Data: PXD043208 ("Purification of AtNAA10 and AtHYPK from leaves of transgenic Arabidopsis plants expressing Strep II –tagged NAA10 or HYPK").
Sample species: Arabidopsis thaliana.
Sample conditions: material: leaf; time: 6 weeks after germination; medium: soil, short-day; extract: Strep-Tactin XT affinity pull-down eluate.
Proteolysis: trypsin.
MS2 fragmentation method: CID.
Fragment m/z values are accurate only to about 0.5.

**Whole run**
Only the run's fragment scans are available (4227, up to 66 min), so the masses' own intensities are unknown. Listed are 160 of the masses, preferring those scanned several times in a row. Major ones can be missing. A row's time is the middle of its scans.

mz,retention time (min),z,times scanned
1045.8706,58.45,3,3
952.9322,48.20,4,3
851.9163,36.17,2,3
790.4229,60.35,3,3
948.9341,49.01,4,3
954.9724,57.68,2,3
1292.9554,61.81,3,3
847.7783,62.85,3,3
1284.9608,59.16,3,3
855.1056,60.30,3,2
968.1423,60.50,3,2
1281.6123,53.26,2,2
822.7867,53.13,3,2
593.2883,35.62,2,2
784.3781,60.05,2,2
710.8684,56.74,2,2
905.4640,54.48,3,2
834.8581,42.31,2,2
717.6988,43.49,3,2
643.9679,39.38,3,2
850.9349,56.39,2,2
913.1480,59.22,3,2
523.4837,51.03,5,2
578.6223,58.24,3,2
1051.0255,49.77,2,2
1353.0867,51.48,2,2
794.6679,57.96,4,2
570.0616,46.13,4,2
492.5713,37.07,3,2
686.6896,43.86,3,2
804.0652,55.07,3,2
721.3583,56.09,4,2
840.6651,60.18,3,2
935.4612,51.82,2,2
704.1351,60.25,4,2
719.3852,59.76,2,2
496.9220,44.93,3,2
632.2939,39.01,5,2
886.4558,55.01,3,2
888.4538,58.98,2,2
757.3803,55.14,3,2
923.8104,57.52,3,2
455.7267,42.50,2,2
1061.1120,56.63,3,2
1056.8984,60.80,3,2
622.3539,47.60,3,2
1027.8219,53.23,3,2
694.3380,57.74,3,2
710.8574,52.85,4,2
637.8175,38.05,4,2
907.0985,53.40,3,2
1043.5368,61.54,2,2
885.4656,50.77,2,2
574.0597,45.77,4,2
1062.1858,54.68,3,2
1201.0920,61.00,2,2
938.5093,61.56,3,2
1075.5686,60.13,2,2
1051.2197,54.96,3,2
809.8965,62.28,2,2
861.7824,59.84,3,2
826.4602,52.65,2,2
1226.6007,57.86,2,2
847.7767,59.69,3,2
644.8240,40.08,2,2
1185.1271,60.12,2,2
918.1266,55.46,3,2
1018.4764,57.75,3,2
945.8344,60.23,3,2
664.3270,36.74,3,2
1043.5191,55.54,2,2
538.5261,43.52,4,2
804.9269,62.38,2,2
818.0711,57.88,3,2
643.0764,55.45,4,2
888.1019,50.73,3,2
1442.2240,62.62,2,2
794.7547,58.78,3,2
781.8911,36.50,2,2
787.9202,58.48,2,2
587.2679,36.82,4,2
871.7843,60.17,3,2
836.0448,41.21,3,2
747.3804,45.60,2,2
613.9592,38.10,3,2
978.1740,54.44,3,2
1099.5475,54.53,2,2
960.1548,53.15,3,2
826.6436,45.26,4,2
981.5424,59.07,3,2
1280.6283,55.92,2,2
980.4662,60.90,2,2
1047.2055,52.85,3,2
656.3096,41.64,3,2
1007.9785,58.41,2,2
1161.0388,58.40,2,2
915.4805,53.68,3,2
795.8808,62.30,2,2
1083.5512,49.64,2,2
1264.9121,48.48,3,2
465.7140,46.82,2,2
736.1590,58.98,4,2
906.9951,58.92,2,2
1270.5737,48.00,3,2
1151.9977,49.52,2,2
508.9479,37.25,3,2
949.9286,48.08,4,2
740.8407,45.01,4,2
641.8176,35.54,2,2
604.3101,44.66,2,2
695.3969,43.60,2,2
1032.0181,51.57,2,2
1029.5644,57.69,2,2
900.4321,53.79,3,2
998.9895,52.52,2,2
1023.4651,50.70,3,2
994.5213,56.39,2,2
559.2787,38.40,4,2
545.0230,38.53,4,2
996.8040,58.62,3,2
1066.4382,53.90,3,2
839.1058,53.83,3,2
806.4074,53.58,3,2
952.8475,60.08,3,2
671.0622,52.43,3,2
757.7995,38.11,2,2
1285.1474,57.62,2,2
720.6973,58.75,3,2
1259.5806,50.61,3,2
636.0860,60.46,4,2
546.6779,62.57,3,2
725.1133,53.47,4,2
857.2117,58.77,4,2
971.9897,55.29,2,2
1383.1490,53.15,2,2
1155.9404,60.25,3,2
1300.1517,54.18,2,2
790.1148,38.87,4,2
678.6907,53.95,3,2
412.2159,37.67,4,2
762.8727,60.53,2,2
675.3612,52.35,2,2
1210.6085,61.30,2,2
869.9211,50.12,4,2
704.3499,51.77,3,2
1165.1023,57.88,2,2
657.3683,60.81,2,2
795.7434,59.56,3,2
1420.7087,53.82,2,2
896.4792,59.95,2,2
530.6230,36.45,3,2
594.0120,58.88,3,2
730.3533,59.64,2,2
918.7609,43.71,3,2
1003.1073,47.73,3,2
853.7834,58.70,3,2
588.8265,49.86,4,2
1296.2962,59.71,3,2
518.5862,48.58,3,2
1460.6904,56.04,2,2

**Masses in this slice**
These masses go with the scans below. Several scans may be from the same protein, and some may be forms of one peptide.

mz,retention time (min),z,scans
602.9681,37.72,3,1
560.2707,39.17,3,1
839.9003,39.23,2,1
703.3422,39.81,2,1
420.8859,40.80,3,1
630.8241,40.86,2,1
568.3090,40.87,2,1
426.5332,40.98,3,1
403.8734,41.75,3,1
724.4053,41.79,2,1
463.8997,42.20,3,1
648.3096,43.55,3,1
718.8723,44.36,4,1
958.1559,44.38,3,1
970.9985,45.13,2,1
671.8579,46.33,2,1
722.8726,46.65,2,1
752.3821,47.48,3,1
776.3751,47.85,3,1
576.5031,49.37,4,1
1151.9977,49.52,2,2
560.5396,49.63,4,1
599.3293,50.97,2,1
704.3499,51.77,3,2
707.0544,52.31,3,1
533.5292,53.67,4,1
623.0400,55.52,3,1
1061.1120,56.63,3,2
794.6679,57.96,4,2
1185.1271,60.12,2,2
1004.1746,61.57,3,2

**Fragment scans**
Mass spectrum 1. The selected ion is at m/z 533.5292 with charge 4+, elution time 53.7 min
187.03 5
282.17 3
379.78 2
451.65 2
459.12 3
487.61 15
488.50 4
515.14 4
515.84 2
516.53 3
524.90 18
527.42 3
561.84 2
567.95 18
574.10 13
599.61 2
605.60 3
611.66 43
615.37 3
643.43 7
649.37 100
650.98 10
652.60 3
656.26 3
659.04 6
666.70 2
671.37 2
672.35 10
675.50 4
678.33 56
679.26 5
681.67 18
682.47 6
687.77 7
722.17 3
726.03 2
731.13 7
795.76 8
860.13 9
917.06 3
Labelled peaks:
615.37	y(10)^2
659.04	y(11)^2
731.13	y(13)^2
487.61	y(13)^3
860.13	y(15)^2
611.66	y(16)^3
649.37	y(17)^3
678.33	y(18)^3
187.03	b(2)
671.37	b(6)
282.17	b(3)-H2O
567.95	y(15)-H2O^3 or y(15)-NH3^3
574.10	b(11)-H2O^2 or y(15)^3
672.35	y(18)-H2O^3 or y(18)-NH3^3
Peptide matches:
1. VSLLEESGSFDKALEELHK, very high
Source protein: N-terminal acetyltransferase A complex auxiliary subunit NAA15 (NAA15, Q8VZM1)

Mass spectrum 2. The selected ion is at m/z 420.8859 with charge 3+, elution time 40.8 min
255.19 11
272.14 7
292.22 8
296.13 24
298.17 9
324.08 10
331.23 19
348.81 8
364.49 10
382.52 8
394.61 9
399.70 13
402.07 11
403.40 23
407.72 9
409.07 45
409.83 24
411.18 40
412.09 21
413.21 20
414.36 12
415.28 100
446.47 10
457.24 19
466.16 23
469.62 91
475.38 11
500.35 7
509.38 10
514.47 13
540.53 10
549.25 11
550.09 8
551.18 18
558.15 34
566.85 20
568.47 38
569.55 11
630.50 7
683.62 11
Labelled peaks:
331.23	y(3)
292.22	y(5)^2
348.81	y(6)^2
469.62	y(8)^2
551.18	y(9)^2
324.08	b(2)
509.38	b(8)^2
558.15	b(9)^2
500.35	b(8)-H2O^2
296.13	a(2)
409.07	a(3)
415.28	precursor-H2O^3
Peptide matches:
1. C[Carbamidomethyl]YLKLHDSPK, very high
Source protein: N-terminal acetyltransferase A complex auxiliary subunit NAA15 (NAA15, Q8VZM1)

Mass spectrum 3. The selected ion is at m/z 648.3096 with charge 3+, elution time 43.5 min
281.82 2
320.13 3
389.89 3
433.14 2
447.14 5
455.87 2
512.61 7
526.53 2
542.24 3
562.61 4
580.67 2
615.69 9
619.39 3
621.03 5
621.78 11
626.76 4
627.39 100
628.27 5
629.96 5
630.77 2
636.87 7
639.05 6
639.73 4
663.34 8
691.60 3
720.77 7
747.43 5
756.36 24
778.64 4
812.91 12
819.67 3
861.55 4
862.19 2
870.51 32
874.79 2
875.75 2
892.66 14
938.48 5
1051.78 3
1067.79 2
Labelled peaks:
562.61	y(4)
778.64	y(6)
389.89	y(6)^2
892.66	y(7)
447.14	y(7)^2
663.34	y(10)^2
720.77	y(11)^2
756.36	y(12)^2
812.91	y(13)^2
320.13	b(3)
619.39	b(6)
938.48	b(8)
1051.78	b(9)
526.53	b(9)^2
Peptide matches:
1. GM[Oxidation]DLADRYINSEC[Carbamidomethyl]VKR, very high
Source protein: N-terminal acetyltransferase A complex auxiliary subunit NAA15 (NAA15, Q8VZM1)

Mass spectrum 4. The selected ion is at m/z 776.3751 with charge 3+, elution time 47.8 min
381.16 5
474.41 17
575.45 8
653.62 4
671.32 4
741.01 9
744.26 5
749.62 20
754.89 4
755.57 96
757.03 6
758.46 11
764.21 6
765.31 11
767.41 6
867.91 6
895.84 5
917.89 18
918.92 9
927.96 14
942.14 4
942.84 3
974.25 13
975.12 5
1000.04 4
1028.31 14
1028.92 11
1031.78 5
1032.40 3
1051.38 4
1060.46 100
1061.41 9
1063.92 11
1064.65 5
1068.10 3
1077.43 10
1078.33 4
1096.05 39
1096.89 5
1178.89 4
Labelled peaks:
474.41	y(4)
575.45	y(10)^2
917.89	y(18)^2
974.25	y(19)^2
1031.78	y(20)^2
1060.46	y(21)^2
381.16	b(4)
1077.43	b(22)^2
1068.10	b(22)-H2O^2
Peptide matches:
1. HAGDLTAAAALADEARGM[Oxidation]DLADR, high
Source protein: N-terminal acetyltransferase A complex auxiliary subunit NAA15 (NAA15, Q8VZM1)

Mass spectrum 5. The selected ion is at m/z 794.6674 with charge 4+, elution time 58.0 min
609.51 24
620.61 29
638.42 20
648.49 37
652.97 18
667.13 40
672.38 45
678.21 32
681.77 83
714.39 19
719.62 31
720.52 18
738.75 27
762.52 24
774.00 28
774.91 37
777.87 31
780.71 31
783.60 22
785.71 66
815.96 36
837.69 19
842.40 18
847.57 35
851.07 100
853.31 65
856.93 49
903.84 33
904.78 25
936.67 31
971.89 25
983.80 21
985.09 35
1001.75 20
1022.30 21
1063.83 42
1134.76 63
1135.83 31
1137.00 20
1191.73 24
Labelled peaks:
609.51	y(5)
837.69	y(7)
1134.76	y(10)
620.61	b(5)
719.62	b(6)
903.84	b(8)
1063.83	b(9)
1191.73	b(10)
652.97	b(11)^2
681.77	b(18)^3
856.93	b(23)^3
936.67	y(8) or y(17)^2
720.52	b(6) isotope
904.78	b(8) isotope
1135.83	y(10) isotope
Peptide matches:
1. RGQYDVALC[Carbamidomethyl]KIDEAIAHTPTVIDLYSVK, high
Source protein: N-terminal acetyltransferase A complex auxiliary subunit NAA15 (NAA15, Q8VZM1)

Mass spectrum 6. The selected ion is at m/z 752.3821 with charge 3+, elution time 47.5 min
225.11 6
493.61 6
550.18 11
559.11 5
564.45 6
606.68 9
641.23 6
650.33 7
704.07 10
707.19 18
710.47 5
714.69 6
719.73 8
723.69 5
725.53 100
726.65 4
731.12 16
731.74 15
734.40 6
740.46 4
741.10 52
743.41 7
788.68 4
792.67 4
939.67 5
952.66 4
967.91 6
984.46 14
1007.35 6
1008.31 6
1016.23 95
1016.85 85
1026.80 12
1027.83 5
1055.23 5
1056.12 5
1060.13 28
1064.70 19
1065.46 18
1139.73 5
Labelled peaks:
564.45	y(4)
939.67	y(7)
1026.80	y(8)
1139.73	y(9)
1016.23	y(17)^2
707.19	y(18)^3
225.11	b(2)
1055.23	b(18)^2
704.07	b(18)^3
550.18	b(10)-H2O^2 or b(10)-NH3^2
606.68	b(11)-H2O^2 or b(11)-NH3^2
1027.83	y(8) isotope
Peptide matches:
1. HSPNSLETHLLSFEVNM[Oxidation]RK, high
Source protein: N-terminal acetyltransferase A complex auxiliary subunit NAA15 (NAA15, Q8VZM1)

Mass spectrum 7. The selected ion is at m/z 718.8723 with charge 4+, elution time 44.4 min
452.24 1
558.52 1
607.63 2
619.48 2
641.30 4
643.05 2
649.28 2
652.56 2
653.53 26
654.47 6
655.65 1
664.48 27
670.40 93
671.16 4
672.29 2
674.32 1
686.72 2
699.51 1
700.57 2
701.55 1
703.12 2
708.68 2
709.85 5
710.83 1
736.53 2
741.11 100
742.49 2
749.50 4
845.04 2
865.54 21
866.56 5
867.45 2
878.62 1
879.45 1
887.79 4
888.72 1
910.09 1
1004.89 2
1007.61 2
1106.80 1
Labelled peaks:
652.56	y(6)
749.50	y(7)
887.79	y(16)^2
670.40	y(18)^3
741.11	y(20)^3
653.53	b(6)
865.54	b(8)
664.48	y(18)-H2O^3 or y(18)-NH3^3
654.47	b(6) isotope
866.56	b(8) isotope
Peptide matches:
1. NVKPVDPDPHGQKLIQVEEPM[Oxidation]AEASK, high
Source protein: N-terminal acetyltransferase A complex auxiliary subunit NAA15 (NAA15, Q8VZM1)

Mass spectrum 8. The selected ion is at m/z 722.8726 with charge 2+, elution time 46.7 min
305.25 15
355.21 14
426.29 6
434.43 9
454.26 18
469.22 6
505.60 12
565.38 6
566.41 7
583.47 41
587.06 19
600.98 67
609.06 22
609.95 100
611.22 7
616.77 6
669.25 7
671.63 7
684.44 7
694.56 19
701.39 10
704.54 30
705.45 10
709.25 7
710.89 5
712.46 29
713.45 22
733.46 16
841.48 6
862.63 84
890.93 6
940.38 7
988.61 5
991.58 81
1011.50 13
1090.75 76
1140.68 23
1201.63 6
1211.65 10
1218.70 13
Labelled peaks:
305.25	y(3)
434.43	y(4)
505.60	y(5)
733.46	y(7)
862.63	y(8)
991.58	y(9)
1090.75	y(10)
1218.70	y(11)
609.95	y(11)^2
355.21	b(3)
454.26	b(4)
583.47	b(5)
712.46	b(6)
940.38	b(8)
1011.50	b(9)
1140.68	b(10)
1211.65	b(11)
1201.63	y(11)-NH3
600.98	y(11)-H2O^2
565.38	b(5)-H2O
566.41	b(5)-NH3
694.56	b(6)-H2O
426.29	a(4)
684.44	a(6)
Peptide matches:
1. LIQVEEPMAEASK, very high
Source protein: N-terminal acetyltransferase A complex auxiliary subunit NAA15 (NAA15, Q8VZM1)

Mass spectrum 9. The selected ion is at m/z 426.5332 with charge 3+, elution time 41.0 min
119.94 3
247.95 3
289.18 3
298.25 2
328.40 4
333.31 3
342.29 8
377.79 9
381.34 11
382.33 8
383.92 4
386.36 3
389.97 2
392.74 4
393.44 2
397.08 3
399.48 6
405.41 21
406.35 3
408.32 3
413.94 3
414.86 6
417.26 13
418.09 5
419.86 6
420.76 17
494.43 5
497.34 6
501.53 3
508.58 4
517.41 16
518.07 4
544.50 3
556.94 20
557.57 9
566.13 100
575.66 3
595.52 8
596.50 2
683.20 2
Labelled peaks:
381.34	y(3)
494.43	y(4)
595.52	y(5)
298.25	y(5)^2
517.41	y(9)^2
566.13	y(10)^2
377.79	y(10)^3
497.34	b(4)
556.94	y(10)-H2O^2
557.57	b(10)-H2O^2 or y(10)-NH3^2
420.76	precursor-H2O^3
596.50	y(5) isotope
Peptide matches:
1. FPDHGETLSM[Oxidation]K, very high
Source protein: N-terminal acetyltransferase A complex auxiliary subunit NAA15 (NAA15, Q8VZM1)

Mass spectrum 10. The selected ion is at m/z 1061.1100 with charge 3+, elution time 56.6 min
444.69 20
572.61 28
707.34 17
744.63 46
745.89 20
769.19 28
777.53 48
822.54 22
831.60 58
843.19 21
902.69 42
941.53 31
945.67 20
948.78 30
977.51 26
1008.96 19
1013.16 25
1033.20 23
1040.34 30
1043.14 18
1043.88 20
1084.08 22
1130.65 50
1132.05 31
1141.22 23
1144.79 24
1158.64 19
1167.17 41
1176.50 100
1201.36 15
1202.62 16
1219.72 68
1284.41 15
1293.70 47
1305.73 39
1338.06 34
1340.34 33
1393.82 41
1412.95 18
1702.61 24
Labelled peaks:
572.61	y(4)
744.63	y(6)
831.60	y(7)
902.69	y(8)
1130.65	y(10)
1293.70	y(11)
1084.08	b(17)^2
1219.72	b(20)^2
1305.73	b(22)^2
1393.82	b(12)-H2O
777.53	b(13)-H2O^2
843.19	b(14)-H2O^2
1167.17	b(19)-H2O^2
1340.34	b(23)-H2O^2
Peptide matches:
1. EGDQLNNLHDM[Oxidation]QC[Carbamidomethyl]MWYDLASGDSYFR, low
2. EGDQLNNLHDMQC[Carbamidomethyl]M[Oxidation]WYDLASGDSYFR, very low
Source protein: N-terminal acetyltransferase A complex auxiliary subunit NAA15 (NAA15, Q8VZM1)

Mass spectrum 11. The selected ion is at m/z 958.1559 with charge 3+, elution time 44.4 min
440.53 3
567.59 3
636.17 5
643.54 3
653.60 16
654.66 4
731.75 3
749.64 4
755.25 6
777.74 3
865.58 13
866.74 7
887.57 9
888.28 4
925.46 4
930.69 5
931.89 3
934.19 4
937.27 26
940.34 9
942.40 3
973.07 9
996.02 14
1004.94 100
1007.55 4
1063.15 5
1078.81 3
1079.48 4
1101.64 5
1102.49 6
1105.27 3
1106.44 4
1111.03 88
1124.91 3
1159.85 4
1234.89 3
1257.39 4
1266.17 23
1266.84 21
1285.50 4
The same neutral mass as scan 7, in a different charge state and at about the same time. Recurring here: that scan's b(6), b(8) and y(7).
Labelled peaks:
749.64	y(7)
1007.55	y(9)
1106.44	y(10)
1004.94	y(18)^2
1266.17	y(23)^2
653.60	b(6)
865.58	b(8)
887.57	y(16)^2 or y(24)^3
1111.03	y(20)^2 or b(20)^2
654.66	b(6) isotope
866.74	b(8) isotope
Peptide matches:
1. NVKPVDPDPHGQKLIQVEEPM[Oxidation]AEASK, high
Source protein: N-terminal acetyltransferase A complex auxiliary subunit NAA15 (NAA15, Q8VZM1)

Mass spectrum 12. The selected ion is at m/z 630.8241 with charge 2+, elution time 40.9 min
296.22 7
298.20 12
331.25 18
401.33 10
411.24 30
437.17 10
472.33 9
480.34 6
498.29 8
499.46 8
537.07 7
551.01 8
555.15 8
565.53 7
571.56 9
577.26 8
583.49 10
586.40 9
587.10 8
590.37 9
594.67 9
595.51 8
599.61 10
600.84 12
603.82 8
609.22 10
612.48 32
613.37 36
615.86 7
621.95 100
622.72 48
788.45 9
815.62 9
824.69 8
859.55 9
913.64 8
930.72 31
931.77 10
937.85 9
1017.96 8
Labelled peaks:
331.25	y(3)
583.49	y(5)
824.69	y(7)
937.85	y(8)
551.01	y(9)^2
437.17	b(3)
815.62	b(6)
930.72	b(7)
913.64	b(7)-NH3
296.22	a(2)
621.95	precursor-H2O^2
931.77	b(7) isotope
Peptide matches:
1. C[Carbamidomethyl]YLKLHDSPK, very high
Source protein: N-terminal acetyltransferase A complex auxiliary subunit NAA15 (NAA15, Q8VZM1)

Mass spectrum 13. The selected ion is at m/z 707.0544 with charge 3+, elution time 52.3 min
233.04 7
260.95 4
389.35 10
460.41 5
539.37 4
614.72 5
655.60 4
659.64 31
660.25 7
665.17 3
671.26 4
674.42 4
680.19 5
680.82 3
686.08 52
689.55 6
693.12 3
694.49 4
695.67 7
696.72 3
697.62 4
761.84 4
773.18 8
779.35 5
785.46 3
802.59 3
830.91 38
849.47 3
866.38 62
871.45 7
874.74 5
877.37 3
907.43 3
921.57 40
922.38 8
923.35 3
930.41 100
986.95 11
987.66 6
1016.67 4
Labelled peaks:
659.64	y(12)^2
773.18	y(14)^2
830.91	y(15)^2
866.38	y(16)^2
930.41	y(17)^2
986.95	y(18)^2
389.35	b(3)
460.41	b(4)
802.59	b(7)
671.26	b(12)^2
785.46	b(7)-NH3
Peptide matches:
1. M[Oxidation]LQADQVPLAEKTAVLFTK, high
Source protein: N-terminal acetyltransferase A complex auxiliary subunit NAA15 (NAA15, Q8VZM1)

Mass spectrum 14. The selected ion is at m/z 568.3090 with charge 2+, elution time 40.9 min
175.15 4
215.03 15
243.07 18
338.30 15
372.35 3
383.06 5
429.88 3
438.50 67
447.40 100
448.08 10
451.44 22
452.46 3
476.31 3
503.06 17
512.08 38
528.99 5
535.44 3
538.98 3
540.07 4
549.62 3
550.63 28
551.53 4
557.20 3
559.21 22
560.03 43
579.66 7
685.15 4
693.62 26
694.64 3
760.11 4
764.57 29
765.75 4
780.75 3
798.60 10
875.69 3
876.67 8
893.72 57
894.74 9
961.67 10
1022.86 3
Labelled peaks:
175.15	y(1)
338.30	y(2)
451.44	y(3)
579.66	y(4)
693.62	y(5)
764.57	y(6)
383.06	y(6)^2
893.72	y(7)
447.40	y(7)^2
512.08	y(8)^2
372.35	b(3)
798.60	b(7)
961.67	b(8)
875.69	y(7)-H2O
876.67	y(7)-NH3
438.50	y(7)-H2O^2
503.06	y(8)-H2O^2
559.21	precursor-H2O^2
452.46	y(3) isotope
694.64	y(5) isotope
765.75	y(6) isotope
894.74	y(7) isotope
Peptide matches:
1. LEEANKLYR, very high
Source protein: N-terminal acetyltransferase A complex auxiliary subunit NAA15 (NAA15, Q8VZM1)

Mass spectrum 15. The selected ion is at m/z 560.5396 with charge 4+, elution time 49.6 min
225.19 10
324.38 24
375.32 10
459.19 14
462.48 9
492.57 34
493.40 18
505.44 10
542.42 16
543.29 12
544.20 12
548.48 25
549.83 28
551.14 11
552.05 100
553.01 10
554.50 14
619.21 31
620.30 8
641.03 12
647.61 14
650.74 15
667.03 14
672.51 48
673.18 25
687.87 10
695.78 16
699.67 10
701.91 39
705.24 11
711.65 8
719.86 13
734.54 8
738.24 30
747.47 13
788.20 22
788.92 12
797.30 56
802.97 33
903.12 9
Labelled peaks:
548.48	y(4)
647.61	y(5)
324.38	y(5)^2
462.48	y(7)^2
375.32	y(9)^3
619.21	y(10)^2
687.87	y(11)^2
738.24	y(12)^2
492.57	y(12)^3
672.51	y(17)^3
225.19	b(2)
797.30	b(14)^2
549.83	b(10)-H2O^2
Peptide matches:
1. HSPNSLETHLLSFEVNMRK, very high
Source protein: N-terminal acetyltransferase A complex auxiliary subunit NAA15 (NAA15, Q8VZM1)

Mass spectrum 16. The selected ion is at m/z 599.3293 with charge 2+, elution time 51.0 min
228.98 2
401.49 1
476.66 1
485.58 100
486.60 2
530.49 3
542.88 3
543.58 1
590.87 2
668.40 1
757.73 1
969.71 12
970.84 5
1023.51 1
Labelled peaks:
401.49	y(3)
530.49	y(4)
969.71	y(8)
485.58	y(8)^2
542.88	y(9)^2
668.40	b(6)
970.84	y(8) isotope
Peptide matches:
1. IDPDNLEILR, very high
Source protein: N-terminal acetyltransferase A complex auxiliary subunit NAA15 (NAA15, Q8VZM1)

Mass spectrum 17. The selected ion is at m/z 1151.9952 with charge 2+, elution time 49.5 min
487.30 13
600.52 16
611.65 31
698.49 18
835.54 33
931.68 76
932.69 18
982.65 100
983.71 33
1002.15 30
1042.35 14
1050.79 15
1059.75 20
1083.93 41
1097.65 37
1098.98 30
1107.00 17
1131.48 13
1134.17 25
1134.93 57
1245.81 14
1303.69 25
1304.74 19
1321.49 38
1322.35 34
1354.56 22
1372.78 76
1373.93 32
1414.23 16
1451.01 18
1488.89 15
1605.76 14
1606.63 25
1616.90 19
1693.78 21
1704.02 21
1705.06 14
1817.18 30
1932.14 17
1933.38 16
Labelled peaks:
611.65	y(4)
698.49	y(5)
835.54	y(6)
982.65	y(7)
1097.65	y(8)
1372.78	y(10)
1616.90	y(12)
1704.02	y(13)
1817.18	y(14)
1932.14	y(15)
1002.15	y(16)^2
1083.93	y(17)^2
487.30	b(4)
600.52	b(5)
931.68	b(8)
1059.75	b(9)
1321.49	b(11)
1605.76	b(13)
1303.69	b(11)-H2O
932.69	b(8) isotope
983.71	y(7) isotope
1322.35	b(11) isotope
1373.93	y(10) isotope
1705.06	y(13) isotope
Peptide matches:
1. HYADISEDQFDFHSYC[Carbamidomethyl]LR, very high
Source protein: N-terminal acetyltransferase A complex auxiliary subunit NAA15 (NAA15, Q8VZM1)

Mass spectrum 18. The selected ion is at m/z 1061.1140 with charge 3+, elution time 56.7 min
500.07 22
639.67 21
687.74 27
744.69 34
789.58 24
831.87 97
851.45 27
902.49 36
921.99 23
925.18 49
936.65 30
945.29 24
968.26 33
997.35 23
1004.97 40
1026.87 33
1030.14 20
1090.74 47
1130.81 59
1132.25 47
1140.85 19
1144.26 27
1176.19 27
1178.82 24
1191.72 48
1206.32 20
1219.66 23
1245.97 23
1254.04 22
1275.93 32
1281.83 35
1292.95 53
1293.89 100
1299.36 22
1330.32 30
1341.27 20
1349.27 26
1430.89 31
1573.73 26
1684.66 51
Labelled peaks:
687.74	y(5)
744.69	y(6)
902.49	y(8)
1130.81	y(10)
1293.89	y(11)
1206.32	y(19)^2
945.29	b(15)^2
1026.87	b(16)^2
1176.19	b(19)^2
1219.66	b(20)^2
1349.27	b(23)^2
1430.89	b(24)^2
639.67	b(6)-H2O
1140.85	b(18)^2 or y(18)-H2O^2
Peptide matches:
1. EGDQLNNLHDM[Oxidation]QC[Carbamidomethyl]MWYDLASGDSYFR, low
2. EGDQLNNLHDMQC[Carbamidomethyl]M[Oxidation]WYDLASGDSYFR, very low
Source protein: N-terminal acetyltransferase A complex auxiliary subunit NAA15 (NAA15, Q8VZM1)

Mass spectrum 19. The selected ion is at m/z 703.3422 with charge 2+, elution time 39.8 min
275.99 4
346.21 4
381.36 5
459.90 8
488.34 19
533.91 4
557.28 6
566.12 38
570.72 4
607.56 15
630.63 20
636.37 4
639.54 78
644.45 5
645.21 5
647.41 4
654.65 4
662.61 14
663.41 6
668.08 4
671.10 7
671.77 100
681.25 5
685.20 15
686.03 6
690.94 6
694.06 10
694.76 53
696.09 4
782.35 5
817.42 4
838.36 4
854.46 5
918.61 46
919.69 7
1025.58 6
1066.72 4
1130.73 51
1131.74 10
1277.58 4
Labelled peaks:
381.36	y(3)
918.61	y(8)
459.90	y(8)^2
1130.73	y(10)
566.12	y(10)^2
1277.58	y(11)
639.54	y(11)^2
488.34	b(4)
1025.58	b(9)
607.56	b(5)-H2O
630.63	b(11)^2 or y(11)-H2O^2
694.76	precursor-H2O^2
919.69	y(8) isotope
1131.74	y(10) isotope
Peptide matches:
1. KFPDHGETLSM[Oxidation]K, high
Source protein: N-terminal acetyltransferase A complex auxiliary subunit NAA15 (NAA15, Q8VZM1)

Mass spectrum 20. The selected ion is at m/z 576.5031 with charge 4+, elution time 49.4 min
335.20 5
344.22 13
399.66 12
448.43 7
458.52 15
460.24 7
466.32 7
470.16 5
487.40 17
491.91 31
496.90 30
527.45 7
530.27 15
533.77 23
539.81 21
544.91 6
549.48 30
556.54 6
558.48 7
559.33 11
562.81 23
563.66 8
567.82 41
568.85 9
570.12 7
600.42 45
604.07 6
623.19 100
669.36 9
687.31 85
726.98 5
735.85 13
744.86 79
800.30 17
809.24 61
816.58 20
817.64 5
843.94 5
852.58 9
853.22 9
Labelled peaks:
448.43	y(3)
491.91	y(7)^2
549.48	y(8)^2
623.19	y(9)^2
458.52	y(10)^3
496.90	y(11)^3
809.24	y(12)^2
539.81	y(12)^3
852.58	y(13)^2
487.40	b(4)
600.42	b(5)
816.58	b(7)
466.32	b(8)^2
604.07	b(10)^2
669.36	b(6)-H2O
344.22	a(3) or b(6)^2
530.27	b(9)^2 or b(13)-H2O^3
817.64	b(7) isotope
Peptide matches:
1. HYADISEDQFDFHSYC[Carbamidomethyl]LR, very high
Source protein: N-terminal acetyltransferase A complex auxiliary subunit NAA15 (NAA15, Q8VZM1)

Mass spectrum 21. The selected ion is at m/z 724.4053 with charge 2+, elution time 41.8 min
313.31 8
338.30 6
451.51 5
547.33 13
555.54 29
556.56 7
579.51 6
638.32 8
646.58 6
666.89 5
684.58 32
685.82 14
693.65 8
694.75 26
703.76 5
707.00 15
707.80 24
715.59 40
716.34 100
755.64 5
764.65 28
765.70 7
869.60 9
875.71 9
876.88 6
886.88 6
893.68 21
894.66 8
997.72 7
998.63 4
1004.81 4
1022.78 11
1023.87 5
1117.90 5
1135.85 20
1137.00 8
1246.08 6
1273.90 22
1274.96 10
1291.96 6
Against scan 14, this peptide measures about 312.19 Da heavier. Recurring here: that scan's y(2), y(3), y(4), y(5), y(6) and y(7). Shifted by that mass: that scan's b(3) to 684.58 (b(6) here), b(8) to 1273.90 (b(11) here).
Labelled peaks:
338.30	y(2)
451.51	y(3)
579.51	y(4)
693.65	y(5)
764.65	y(6)
893.68	y(7)
1022.78	y(8)
1135.85	y(9)
1291.96	y(10)
646.58	y(10)^2
313.31	b(3)
555.54	b(5)
684.58	b(6)
755.64	b(7)
869.60	b(8)
997.72	b(9)
1273.90	b(11)
875.71	y(7)-H2O
1004.81	y(8)-H2O
1117.90	y(9)-H2O
715.59	precursor-H2O^2
556.56	b(5) isotope
765.70	y(6) isotope
876.88	y(7)-H2O isotope
894.66	y(7) isotope
998.63	b(9) isotope
1023.87	y(8) isotope
1137.00	y(9) isotope
1274.96	b(11) isotope
Peptide matches:
1. VGRLEEANKLYR, very high
Source protein: N-terminal acetyltransferase A complex auxiliary subunit NAA15 (NAA15, Q8VZM1)

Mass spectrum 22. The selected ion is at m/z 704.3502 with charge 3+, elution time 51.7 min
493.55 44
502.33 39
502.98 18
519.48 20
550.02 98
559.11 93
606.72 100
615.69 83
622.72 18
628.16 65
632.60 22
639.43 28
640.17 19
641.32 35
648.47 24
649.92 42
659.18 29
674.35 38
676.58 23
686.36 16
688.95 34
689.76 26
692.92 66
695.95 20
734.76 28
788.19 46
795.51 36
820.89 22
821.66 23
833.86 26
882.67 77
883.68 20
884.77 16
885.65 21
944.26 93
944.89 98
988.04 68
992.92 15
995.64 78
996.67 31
Relative to scan 6, this peptide measures about 144.10 Da lighter. Moved by the same mass, divided by the ion's charge: that scan's y(7) to 795.51 (y(6) here), y(8) to 882.67 (y(7) here), y(9) to 995.64 (y(8) here), y(17)^2 to 944.26 (y(16)^2 here).
Labelled peaks:
519.48	y(4)
648.47	y(5)
795.51	y(6)
882.67	y(7)
995.64	y(8)
944.26	y(16)^2
502.33	b(9)^2
559.11	b(10)^2
615.69	b(11)^2
659.18	b(12)^2
883.68	y(7) isotope
996.67	y(8) isotope
Peptide matches:
1. HSPNSLETHLLSFEVNMR, high
Source protein: N-terminal acetyltransferase A complex auxiliary subunit NAA15 (NAA15, Q8VZM1)

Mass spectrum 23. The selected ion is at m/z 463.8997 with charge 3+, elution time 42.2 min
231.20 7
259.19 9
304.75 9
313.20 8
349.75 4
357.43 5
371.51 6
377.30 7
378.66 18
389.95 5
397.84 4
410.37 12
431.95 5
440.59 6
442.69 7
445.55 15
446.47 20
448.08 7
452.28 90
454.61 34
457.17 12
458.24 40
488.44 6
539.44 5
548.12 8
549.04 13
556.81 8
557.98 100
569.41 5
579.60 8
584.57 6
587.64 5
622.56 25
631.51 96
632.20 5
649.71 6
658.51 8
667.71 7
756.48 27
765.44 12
Relative to scan 19, the neutral mass is about 15.99 Da lighter. Recurring here: scan 19's b(4). Shifted by that mass, divided by the ion's charge: that scan's y(10)^2 to 557.98, y(11)^2 to 631.51.
Labelled peaks:
765.44	y(7)
557.98	y(10)^2
631.51	y(11)^2
488.44	b(4)
313.20	b(5)^2
457.17	b(8)^2
556.81	b(10)^2
259.19	b(2)-NH3
622.56	b(11)^2 or y(11)-H2O^2
458.24	precursor-H2O^3
Peptide matches:
1. KFPDHGETLSMK, very high
Source protein: N-terminal acetyltransferase A complex auxiliary subunit NAA15 (NAA15, Q8VZM1)

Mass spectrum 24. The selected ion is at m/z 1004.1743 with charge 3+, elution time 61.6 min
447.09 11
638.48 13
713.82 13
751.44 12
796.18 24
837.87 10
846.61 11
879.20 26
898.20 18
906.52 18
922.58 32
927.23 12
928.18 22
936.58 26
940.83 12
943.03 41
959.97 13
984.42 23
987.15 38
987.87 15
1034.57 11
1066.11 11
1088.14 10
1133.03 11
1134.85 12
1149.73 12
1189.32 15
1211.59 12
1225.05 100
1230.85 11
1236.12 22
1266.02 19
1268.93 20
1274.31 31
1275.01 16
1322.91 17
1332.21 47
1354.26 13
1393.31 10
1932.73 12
Labelled peaks:
1134.85	y(10)
879.20	y(16)^2
1133.03	y(20)^2
1189.32	y(21)^2
1225.05	y(22)^2
1274.31	y(23)^2
987.15	b(18)^2
922.58	b(25)^3
984.42	y(18)-H2O^2
1322.91	y(24)-H2O^2
936.58	y(8) or y(17)^2
Peptide matches:
1. GQYDVALC[Trioxidation]KIDEAIAHTPTVIDLYSVK, low
Source protein: N-terminal acetyltransferase A complex auxiliary subunit NAA15 (NAA15, Q8VZM1), if the peptide is right

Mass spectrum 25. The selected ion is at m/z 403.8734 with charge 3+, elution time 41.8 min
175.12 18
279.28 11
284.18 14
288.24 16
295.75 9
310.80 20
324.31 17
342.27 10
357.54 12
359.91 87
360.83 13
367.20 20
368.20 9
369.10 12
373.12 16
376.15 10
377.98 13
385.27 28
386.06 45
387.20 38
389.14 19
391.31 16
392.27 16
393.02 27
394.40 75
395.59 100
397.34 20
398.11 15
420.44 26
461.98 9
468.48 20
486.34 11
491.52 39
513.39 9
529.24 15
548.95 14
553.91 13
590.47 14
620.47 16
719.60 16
Labelled peaks:
420.44	y(3)
491.52	y(4)
590.47	y(5)
342.27	b(3)
620.47	b(5)
310.80	b(5)^2
719.60	b(6)
395.59	b(7)^2
324.31	b(3)-H2O
Peptide matches:
1. RGQYDVALC[Carbamidomethyl]K, high
Source protein: N-terminal acetyltransferase A complex auxiliary subunit NAA15 (NAA15, Q8VZM1)

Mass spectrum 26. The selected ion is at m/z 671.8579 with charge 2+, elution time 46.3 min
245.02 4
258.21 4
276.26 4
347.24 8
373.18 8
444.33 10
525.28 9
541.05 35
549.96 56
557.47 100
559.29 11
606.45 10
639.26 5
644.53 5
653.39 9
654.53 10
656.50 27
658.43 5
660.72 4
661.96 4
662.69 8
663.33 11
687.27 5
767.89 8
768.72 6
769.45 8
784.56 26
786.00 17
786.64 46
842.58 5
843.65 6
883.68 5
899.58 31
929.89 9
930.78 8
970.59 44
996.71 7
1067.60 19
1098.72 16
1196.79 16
Labelled peaks:
276.26	y(2)
347.24	y(3)
557.47	y(5)
656.50	y(6)
784.56	y(7)
899.58	y(8)
970.59	y(9)
1098.72	y(10)
549.96	y(10)^2
606.45	y(11)^2
373.18	b(3)
444.33	b(4)
559.29	b(5)
687.27	b(6)
786.64	b(7)
883.68	b(8)
996.71	b(9)
1067.60	b(10)
1196.79	b(11)
258.21	y(2)-H2O
541.05	y(10)-H2O^2
769.45	b(7)-NH3
Peptide matches:
1. MLQADQVPLAEK, very high
Source protein: N-terminal acetyltransferase A complex auxiliary subunit NAA15 (NAA15, Q8VZM1)

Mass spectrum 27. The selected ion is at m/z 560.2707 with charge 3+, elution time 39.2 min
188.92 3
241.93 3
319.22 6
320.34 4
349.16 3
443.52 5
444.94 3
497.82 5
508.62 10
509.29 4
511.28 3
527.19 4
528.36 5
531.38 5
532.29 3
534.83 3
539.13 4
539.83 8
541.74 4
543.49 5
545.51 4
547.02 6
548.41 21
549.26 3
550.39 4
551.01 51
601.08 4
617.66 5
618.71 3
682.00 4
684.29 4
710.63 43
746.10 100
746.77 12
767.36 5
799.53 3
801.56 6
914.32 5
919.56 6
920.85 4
Labelled peaks:
682.00	y(12)^2
710.63	y(13)^2
746.10	y(14)^2
551.01	y(10)-H2O^2
Peptide matches:
1. STAGEDEM[Oxidation]SKLAPAQK, high
Source protein: N-terminal acetyltransferase A complex auxiliary subunit NAA15 (NAA15, Q8VZM1)

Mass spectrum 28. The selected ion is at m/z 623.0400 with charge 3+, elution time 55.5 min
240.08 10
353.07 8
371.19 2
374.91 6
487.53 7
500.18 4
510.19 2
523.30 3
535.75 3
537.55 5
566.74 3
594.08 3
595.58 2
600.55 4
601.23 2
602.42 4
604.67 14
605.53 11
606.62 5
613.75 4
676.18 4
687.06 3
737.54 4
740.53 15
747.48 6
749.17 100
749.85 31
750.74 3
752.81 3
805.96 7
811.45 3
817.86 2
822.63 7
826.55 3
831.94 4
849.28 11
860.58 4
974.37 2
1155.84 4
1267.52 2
Labelled peaks:
600.55	y(5)
747.48	y(6)
860.58	y(7)
523.30	y(9)^2
749.17	y(13)^2
849.28	y(15)^2
371.19	b(4)
822.63	b(8)
1267.52	b(12)
811.45	b(15)^2
240.08	b(3)-H2O
353.07	b(4)-H2O
Peptide matches:
1. [Acetyl]-GASLPPKEANLFKLIVK, very high
Source protein: N-terminal acetyltransferase A complex auxiliary subunit NAA15 (NAA15, Q8VZM1)

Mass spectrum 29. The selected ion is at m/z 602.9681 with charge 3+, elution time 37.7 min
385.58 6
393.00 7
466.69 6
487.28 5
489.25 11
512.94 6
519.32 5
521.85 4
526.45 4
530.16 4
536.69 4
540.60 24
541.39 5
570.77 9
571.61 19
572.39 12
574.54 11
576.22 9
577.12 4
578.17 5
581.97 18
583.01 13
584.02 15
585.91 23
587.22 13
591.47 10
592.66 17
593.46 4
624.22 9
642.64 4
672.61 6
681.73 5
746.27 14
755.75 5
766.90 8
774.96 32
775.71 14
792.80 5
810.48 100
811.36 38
Labelled peaks:
746.27	y(13)^2
540.60	y(15)^3
766.90	b(15)^2
Peptide matches:
1. STAGEDEM[Oxidation]SKLAPAQKK, high
Source protein: N-terminal acetyltransferase A complex auxiliary subunit NAA15 (NAA15, Q8VZM1)

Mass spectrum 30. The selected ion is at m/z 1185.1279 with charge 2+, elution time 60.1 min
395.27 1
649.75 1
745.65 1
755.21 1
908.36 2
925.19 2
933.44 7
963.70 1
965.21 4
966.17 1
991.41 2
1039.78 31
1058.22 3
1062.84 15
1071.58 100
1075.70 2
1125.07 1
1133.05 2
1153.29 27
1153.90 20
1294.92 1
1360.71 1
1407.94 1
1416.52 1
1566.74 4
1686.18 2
Labelled peaks:
1075.70	y(9)
965.21	y(16)^2
1294.92	b(11)
1407.94	b(12)
Peptide matches:
1. IDPDNLEILRDLSLLQAQM[Oxidation]R, high
Source protein: N-terminal acetyltransferase A complex auxiliary subunit NAA15 (NAA15, Q8VZM1)

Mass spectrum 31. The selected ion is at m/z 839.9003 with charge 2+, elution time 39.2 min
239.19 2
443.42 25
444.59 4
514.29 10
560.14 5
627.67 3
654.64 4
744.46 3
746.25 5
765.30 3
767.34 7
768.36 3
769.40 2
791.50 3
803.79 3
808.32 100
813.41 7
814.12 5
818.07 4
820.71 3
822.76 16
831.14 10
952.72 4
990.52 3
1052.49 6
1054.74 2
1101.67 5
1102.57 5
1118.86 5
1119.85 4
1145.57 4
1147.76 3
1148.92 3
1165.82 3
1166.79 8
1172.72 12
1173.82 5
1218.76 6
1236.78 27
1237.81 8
Labelled peaks:
443.42	y(4)
514.29	y(5)
627.67	y(6)
1118.86	y(10)
560.14	y(10)^2
746.25	y(14)^2
1052.49	b(10)
1165.82	b(11)
1236.78	b(12)
1101.67	y(10)-NH3
1147.76	b(11)-H2O
1218.76	b(12)-H2O
831.14	precursor-H2O^2
444.59	y(4) isotope
1102.57	y(10)-NH3 isotope
1119.85	y(10) isotope
1237.81	b(12) isotope
Peptide matches:
1. STAGEDEM[Oxidation]SKLAPAQK, high
Source protein: N-terminal acetyltransferase A complex auxiliary subunit NAA15 (NAA15, Q8VZM1)

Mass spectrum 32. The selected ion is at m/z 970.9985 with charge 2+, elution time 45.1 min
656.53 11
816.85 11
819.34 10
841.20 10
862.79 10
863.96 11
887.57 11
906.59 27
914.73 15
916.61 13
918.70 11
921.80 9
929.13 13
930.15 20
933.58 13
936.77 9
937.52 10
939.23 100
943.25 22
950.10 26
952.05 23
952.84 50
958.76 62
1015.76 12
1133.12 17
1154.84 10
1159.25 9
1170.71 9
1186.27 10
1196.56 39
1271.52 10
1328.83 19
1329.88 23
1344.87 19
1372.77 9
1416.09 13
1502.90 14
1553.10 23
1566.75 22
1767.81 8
Labelled peaks:
816.85	y(8)
887.57	y(9)
958.76	y(10)
1344.87	y(14)
1416.09	y(15)
1553.10	y(16)
841.20	y(17)^2
914.73	y(18)^2
1196.56	b(12)
1566.75	b(16)
656.53	y(6)-H2O
1154.84	y(12)-H2O
Peptide matches:
1. IM[Oxidation]KHAGDLTAAAALADEAR, very high
Source protein: N-terminal acetyltransferase A complex auxiliary subunit NAA15 (NAA15, Q8VZM1)

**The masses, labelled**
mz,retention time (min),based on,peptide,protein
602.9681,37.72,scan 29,STAGEDEM[Oxidation]SKLAPAQKK,NAA15
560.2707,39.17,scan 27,STAGEDEM[Oxidation]SKLAPAQK,NAA15
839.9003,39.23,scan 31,STAGEDEM[Oxidation]SKLAPAQK,NAA15
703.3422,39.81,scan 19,KFPDHGETLSM[Oxidation]K,NAA15
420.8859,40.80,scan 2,C[Carbamidomethyl]YLKLHDSPK,NAA15
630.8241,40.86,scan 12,C[Carbamidomethyl]YLKLHDSPK,NAA15
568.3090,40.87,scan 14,LEEANKLYR,NAA15
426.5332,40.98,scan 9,FPDHGETLSM[Oxidation]K,NAA15
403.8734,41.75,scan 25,RGQYDVALC[Carbamidomethyl]K,NAA15
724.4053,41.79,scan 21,VGRLEEANKLYR,NAA15
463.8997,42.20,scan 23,KFPDHGETLSMK,NAA15
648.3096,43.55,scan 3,GM[Oxidation]DLADRYINSEC[Carbamidomethyl]VKR,NAA15
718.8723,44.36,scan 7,NVKPVDPDPHGQKLIQVEEPM[Oxidation]AEASK,NAA15
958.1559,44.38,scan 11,NVKPVDPDPHGQKLIQVEEPM[Oxidation]AEASK,NAA15
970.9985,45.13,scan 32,IM[Oxidation]KHAGDLTAAAALADEAR,NAA15
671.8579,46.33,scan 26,MLQADQVPLAEK,NAA15
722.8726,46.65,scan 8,LIQVEEPMAEASK,NAA15
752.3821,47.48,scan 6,HSPNSLETHLLSFEVNM[Oxidation]RK,NAA15
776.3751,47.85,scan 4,HAGDLTAAAALADEARGM[Oxidation]DLADR,NAA15
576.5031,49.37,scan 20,HYADISEDQFDFHSYC[Carbamidomethyl]LR,NAA15
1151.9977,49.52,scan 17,HYADISEDQFDFHSYC[Carbamidomethyl]LR,NAA15
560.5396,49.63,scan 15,HSPNSLETHLLSFEVNMRK,NAA15
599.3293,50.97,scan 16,IDPDNLEILR,NAA15
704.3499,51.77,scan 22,HSPNSLETHLLSFEVNMR,NAA15
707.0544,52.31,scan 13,M[Oxidation]LQADQVPLAEKTAVLFTK,NAA15
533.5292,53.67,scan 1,VSLLEESGSFDKALEELHK,NAA15
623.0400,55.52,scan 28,[Acetyl]-GASLPPKEANLFKLIVK,NAA15
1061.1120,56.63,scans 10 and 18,EGDQLNNLHDM[Oxidation]QC[Carbamidomethyl]MWYDLASGDSYFR (site uncertain),NAA15
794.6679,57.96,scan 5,RGQYDVALC[Carbamidomethyl]KIDEAIAHTPTVIDLYSVK,NAA15
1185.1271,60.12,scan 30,IDPDNLEILRDLSLLQAQM[Oxidation]R,NAA15
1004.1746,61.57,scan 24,GQYDVALC[Trioxidation]KIDEAIAHTPTVIDLYSVK (only a guess),"NAA15, if the peptide is right"

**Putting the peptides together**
- Scans 1, 2, 3, 4, 5, 6, 7, 8, 9, 10, 11, 12, 13, 14, 15, 16, 17, 18, 19, 20, 21, 22, 23, 25, 26, 27, 28, 29, 30, 31 and 32: 24 peptides of N-terminal acetyltransferase A complex auxiliary subunit NAA15 (NAA15, Q8VZM1). These scans cover residues 2-18, 38-49, 106-125, 196-214, 236-247, 393-420, 423-502, 519-536, 569-595, 630-655 and 663-681 of its 897 residues. Scan 24 may belong here too.